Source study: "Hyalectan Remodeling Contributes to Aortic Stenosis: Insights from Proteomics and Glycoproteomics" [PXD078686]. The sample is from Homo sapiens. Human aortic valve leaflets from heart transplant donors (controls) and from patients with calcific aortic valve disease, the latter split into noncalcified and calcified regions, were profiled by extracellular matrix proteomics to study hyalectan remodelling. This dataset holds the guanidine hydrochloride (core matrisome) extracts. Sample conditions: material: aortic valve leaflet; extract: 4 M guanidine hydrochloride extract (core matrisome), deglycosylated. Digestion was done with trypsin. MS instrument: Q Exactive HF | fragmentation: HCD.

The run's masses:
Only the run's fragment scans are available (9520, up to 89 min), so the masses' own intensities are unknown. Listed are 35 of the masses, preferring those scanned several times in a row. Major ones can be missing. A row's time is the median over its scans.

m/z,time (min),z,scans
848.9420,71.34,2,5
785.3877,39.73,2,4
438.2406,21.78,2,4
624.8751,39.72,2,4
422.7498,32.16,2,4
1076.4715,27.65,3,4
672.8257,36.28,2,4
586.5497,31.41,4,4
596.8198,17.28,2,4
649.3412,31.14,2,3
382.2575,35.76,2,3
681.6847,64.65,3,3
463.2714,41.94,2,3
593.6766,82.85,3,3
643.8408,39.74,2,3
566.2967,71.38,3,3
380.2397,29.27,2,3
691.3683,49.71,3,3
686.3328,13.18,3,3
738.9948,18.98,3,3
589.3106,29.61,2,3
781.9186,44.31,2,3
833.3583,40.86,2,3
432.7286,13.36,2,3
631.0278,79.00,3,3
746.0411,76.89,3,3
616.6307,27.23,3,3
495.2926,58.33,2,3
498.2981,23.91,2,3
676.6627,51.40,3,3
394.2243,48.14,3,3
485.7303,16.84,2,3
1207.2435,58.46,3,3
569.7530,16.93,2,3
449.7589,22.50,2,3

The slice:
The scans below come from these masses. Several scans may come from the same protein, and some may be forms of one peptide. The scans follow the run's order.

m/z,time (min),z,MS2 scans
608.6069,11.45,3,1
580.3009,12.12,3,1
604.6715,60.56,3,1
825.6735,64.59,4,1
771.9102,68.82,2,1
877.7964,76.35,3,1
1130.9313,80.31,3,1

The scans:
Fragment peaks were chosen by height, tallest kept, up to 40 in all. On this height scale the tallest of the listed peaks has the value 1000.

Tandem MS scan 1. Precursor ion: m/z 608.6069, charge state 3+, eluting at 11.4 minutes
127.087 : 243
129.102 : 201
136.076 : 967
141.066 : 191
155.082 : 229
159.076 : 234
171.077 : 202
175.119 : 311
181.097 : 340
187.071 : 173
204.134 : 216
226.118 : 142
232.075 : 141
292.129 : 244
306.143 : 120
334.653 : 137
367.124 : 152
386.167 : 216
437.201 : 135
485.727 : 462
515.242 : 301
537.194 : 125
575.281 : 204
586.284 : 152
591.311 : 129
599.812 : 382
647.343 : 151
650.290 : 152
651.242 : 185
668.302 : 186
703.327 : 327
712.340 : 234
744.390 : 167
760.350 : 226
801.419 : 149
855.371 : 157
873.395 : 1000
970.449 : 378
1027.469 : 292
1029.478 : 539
ID: GEP[+15.9949]GSAGPQGPP[+15.9949]GPSGEEGK
Reliability: 35%
Marked peaks:
129.102: y1-H2O
159.076: a2
187.071: b2
204.134: y2
226.118: int(AGP)
386.167: int(P[+15.9949]GSAG)
437.201: y9(2+)
485.727: y10(2+)
703.327: y7
760.350: y8
873.395: y9
970.449: y10
1027.469: y11

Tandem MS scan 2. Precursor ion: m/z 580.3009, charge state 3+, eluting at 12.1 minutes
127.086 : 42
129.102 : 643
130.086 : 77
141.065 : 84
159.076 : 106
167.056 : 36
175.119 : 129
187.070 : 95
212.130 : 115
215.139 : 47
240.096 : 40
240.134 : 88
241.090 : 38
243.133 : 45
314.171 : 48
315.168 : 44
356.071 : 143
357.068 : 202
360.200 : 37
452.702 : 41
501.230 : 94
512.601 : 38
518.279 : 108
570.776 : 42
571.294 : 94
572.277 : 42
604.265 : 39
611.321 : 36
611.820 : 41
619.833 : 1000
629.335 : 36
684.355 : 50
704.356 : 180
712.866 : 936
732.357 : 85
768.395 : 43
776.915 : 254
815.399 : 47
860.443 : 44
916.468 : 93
ID: GEKGEPGLRGEIGNP[+15.9949]GR
Reliability: 70%
Marked peaks:
159.076: a2
175.119: y1
187.070: b2
215.139: int(EI-CO)
243.133: int(EI)
315.168: b3
501.230: b5
518.279: y15(3+)
611.321: y12-NH3(2+)
611.820: y12-NH3(2+) iso1
619.833: y12(2+)
629.335: y6
684.355: y13(2+)
704.356: y14-NH3(2+)
712.866: y14(2+)
768.395: b8
776.915: y15(2+)
815.399: y8

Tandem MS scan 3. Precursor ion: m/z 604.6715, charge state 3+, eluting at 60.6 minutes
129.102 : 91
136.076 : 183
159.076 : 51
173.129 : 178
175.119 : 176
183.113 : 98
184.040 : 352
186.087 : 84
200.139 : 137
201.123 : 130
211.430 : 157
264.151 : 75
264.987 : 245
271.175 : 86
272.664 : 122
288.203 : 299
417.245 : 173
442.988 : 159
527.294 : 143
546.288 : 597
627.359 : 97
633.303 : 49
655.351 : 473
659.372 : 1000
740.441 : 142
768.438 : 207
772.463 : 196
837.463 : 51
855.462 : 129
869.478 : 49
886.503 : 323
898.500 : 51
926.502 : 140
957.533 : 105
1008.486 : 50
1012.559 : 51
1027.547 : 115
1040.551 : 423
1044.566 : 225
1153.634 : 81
ID: IREQQLSANIIEELR
Reliability: 99%
Marked peaks:
159.076: int(SA)
173.129: int(LS-CO)
175.119: y1
183.113: int(LS-H2O)
186.087: int(AN)
201.123: int(LS)
264.151: b4(2+)
271.175: y2-NH3
288.203: y2
417.245: y3
527.294: b4
546.288: y4
627.359: a5
655.351: b5
659.372: y5
740.441: a6
768.438: b6
772.463: y6
837.463: b7-H2O
855.462: b7
869.478: y7-NH3
886.503: y7
926.502: b8
957.533: y8
1012.559: a9
1027.547: y9-NH3
1040.551: b9
1044.566: y9
1153.634: b10

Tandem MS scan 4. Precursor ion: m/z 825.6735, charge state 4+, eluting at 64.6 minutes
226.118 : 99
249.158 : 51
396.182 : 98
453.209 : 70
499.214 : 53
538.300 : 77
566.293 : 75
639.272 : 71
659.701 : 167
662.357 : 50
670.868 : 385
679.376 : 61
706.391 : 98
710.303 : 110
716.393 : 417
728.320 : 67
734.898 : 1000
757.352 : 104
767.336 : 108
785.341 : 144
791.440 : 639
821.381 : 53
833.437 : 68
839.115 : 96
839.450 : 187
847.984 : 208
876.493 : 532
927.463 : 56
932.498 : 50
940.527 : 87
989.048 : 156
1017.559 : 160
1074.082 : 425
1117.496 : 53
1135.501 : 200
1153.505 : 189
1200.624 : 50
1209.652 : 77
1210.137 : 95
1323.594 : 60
ID: GPSGEAGTAGPP[+15.9949]GTP[+15.9949]GPQGLLGAP[+15.9949]GILGLP[+15.9949]GSRGER
Reliability: 35%
Marked peaks:
226.118: int(PQ)
453.209: int(P[+15.9949]GPQG)
499.214: b6
566.293: int(P[+15.9949]GPQGL)
639.272: b8-H2O
659.701: y20(3+)
662.357: y13-NH3(2+)
670.868: y13(2+)
706.391: y14(2+)
710.303: b9-H2O
716.393: y22(3+)
728.320: b9
734.898: y15(2+)
757.352: y7-NH3
767.336: b10-H2O
785.341: b10
791.440: y16(2+)
839.115: y26(3+)
839.450: y26(3+) iso1
847.984: y17(2+)
876.493: y18(2+)
927.463: y9-NH3
940.527: y19(2+)
989.048: y20(2+)
1017.559: y21(2+)
1074.082: y22(2+)
1135.501: b14-H2O
1153.505: b14
1200.624: y25-H2O(2+)
1209.652: y25(2+)
1323.594: b16

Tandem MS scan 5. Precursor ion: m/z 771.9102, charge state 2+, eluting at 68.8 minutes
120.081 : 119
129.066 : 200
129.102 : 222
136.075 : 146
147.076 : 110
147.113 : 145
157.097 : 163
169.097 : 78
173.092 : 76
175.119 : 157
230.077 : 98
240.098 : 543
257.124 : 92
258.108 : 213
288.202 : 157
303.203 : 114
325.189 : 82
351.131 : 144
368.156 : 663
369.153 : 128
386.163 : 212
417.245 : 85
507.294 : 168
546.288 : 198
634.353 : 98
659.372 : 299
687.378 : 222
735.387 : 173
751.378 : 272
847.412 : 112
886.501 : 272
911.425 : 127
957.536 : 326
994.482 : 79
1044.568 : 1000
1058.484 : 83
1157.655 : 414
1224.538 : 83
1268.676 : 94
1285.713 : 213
Relative to scan 3, the neutral mass is about 269.19 Da lighter. The peaks in common include that scan's y1, y2, y3, y4, y5, y7, y8 and y9. Moved by the same mass: scan 3's b4 to 258.108 (b2 here), b5 to 386.163 (b3 here).
ID: EQQLSANIIEELR
Reliability: 99%
Marked peaks:
175.119: y1
240.098: b2-H2O
257.124: int(QQ)
258.108: b2
288.202: y2
368.156: b3-H2O
386.163: b3
417.245: y3
546.288: y4
634.353: y11-H2O(2+)
659.372: y5
886.501: y7
957.536: y8
1044.568: y9
1157.655: y10
1268.676: y11-NH3
1285.713: y11
Likely also present: VGVNDFC[+57.0215]PM[+15.9949]GFGVK/2 at m/z 771.86, with y1 147.113, b2 157.097, y3 303.203, y5 507.294, y7 751.378, y9 1058.484

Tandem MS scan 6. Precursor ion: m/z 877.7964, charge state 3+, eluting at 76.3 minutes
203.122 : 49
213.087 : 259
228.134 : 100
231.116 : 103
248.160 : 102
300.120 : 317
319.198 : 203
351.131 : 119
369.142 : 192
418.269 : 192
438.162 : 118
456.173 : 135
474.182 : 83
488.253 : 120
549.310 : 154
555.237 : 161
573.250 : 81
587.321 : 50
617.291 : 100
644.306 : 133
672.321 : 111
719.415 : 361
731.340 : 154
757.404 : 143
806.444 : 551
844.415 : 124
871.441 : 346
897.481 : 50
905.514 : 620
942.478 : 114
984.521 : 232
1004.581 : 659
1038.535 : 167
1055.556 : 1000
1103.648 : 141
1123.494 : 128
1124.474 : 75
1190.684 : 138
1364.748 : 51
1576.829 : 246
ID: TGPMKEINLAPDSSSVVVSGLMVATK
Reliability: 99%
Marked peaks:
203.122: int(MV-CO)
213.087: int(PD)
228.134: a3
231.116: int(MV)
248.160: y2
300.120: int(PDS)
319.198: y3
418.269: y4
474.182: int(PDSSS)
549.310: y5
573.250: int(PDSSSV)
644.306: b6
719.415: y7
806.444: y8
871.441: b8
905.514: y9
984.521: b9
1004.581: y10
1038.535: b10-NH3
1055.556: b10
1103.648: y11
1190.684: y12
1364.748: y14
1576.829: y16

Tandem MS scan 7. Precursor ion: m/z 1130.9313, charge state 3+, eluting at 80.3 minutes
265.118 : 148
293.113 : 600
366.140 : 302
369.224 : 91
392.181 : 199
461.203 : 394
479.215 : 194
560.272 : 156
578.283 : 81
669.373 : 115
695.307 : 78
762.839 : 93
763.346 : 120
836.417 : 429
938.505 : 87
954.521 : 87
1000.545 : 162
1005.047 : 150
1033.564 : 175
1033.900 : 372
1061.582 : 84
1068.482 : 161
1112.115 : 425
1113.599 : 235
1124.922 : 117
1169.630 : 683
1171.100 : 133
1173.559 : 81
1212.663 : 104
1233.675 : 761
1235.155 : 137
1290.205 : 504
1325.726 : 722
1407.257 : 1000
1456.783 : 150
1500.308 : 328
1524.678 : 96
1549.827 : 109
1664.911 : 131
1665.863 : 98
ID: YEVSVYALKDTLTSRPAQGVVTTLENVSPPR
Reliability: 99%
Marked peaks:
265.118: a2
293.113: b2
369.224: y3
392.181: b3
461.203: b4-H2O
479.215: b4
560.272: b5-H2O
578.283: b5
669.373: y6
954.521: y18(2+)
1000.545: y28(3+)
1005.047: y19(2+)
1033.564: y29(3+)
1033.900: y29(3+) iso1
1061.582: y20(2+)
1112.115: y21(2+)
1113.599: y10
1124.922: p-H2O(3+)
1169.630: y22(2+)
1212.663: y11
1233.675: y23(2+)
1290.205: y24(2+)
1325.726: y25(2+)
1407.257: y26(2+)
1456.783: y27(2+)
1500.308: y28(2+)
1549.827: y29(2+)
1664.911: y16

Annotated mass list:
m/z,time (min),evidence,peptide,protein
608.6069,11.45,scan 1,GEP[+15.9949]GSAGPQGPP[+15.9949]GPSGEEGK (only a guess),"COL1A2, if the peptide is right"
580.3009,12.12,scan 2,GEKGEPGLRGEIGNP[+15.9949]GR (uncertain),"COL1A2, if the peptide is right"
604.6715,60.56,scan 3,IREQQLSANIIEELR,SRPX2
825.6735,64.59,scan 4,GPSGEAGTAGPP[+15.9949]GTP[+15.9949]GPQGLLGAP[+15.9949]GILGLP[+15.9949]GSRGER (only a guess),"COL1A2, if the peptide is right"
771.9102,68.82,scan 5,EQQLSANIIEELR,SRPX2
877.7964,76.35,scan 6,TGPMKEINLAPDSSSVVVSGLMVATK,FN1
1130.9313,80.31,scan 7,YEVSVYALKDTLTSRPAQGVVTTLENVSPPR,FN1

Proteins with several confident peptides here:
- Scans 3 and 5: 2 peptides of Sushi repeat-containing protein SRPX2 (SRPX2, O60687). These scans cover residues 392-406 of its 465 residues.
- Scans 6 and 7: 2 peptides of Fibronectin (FN1, P02751). These scans cover residues 1853-1909 of its 2477 residues.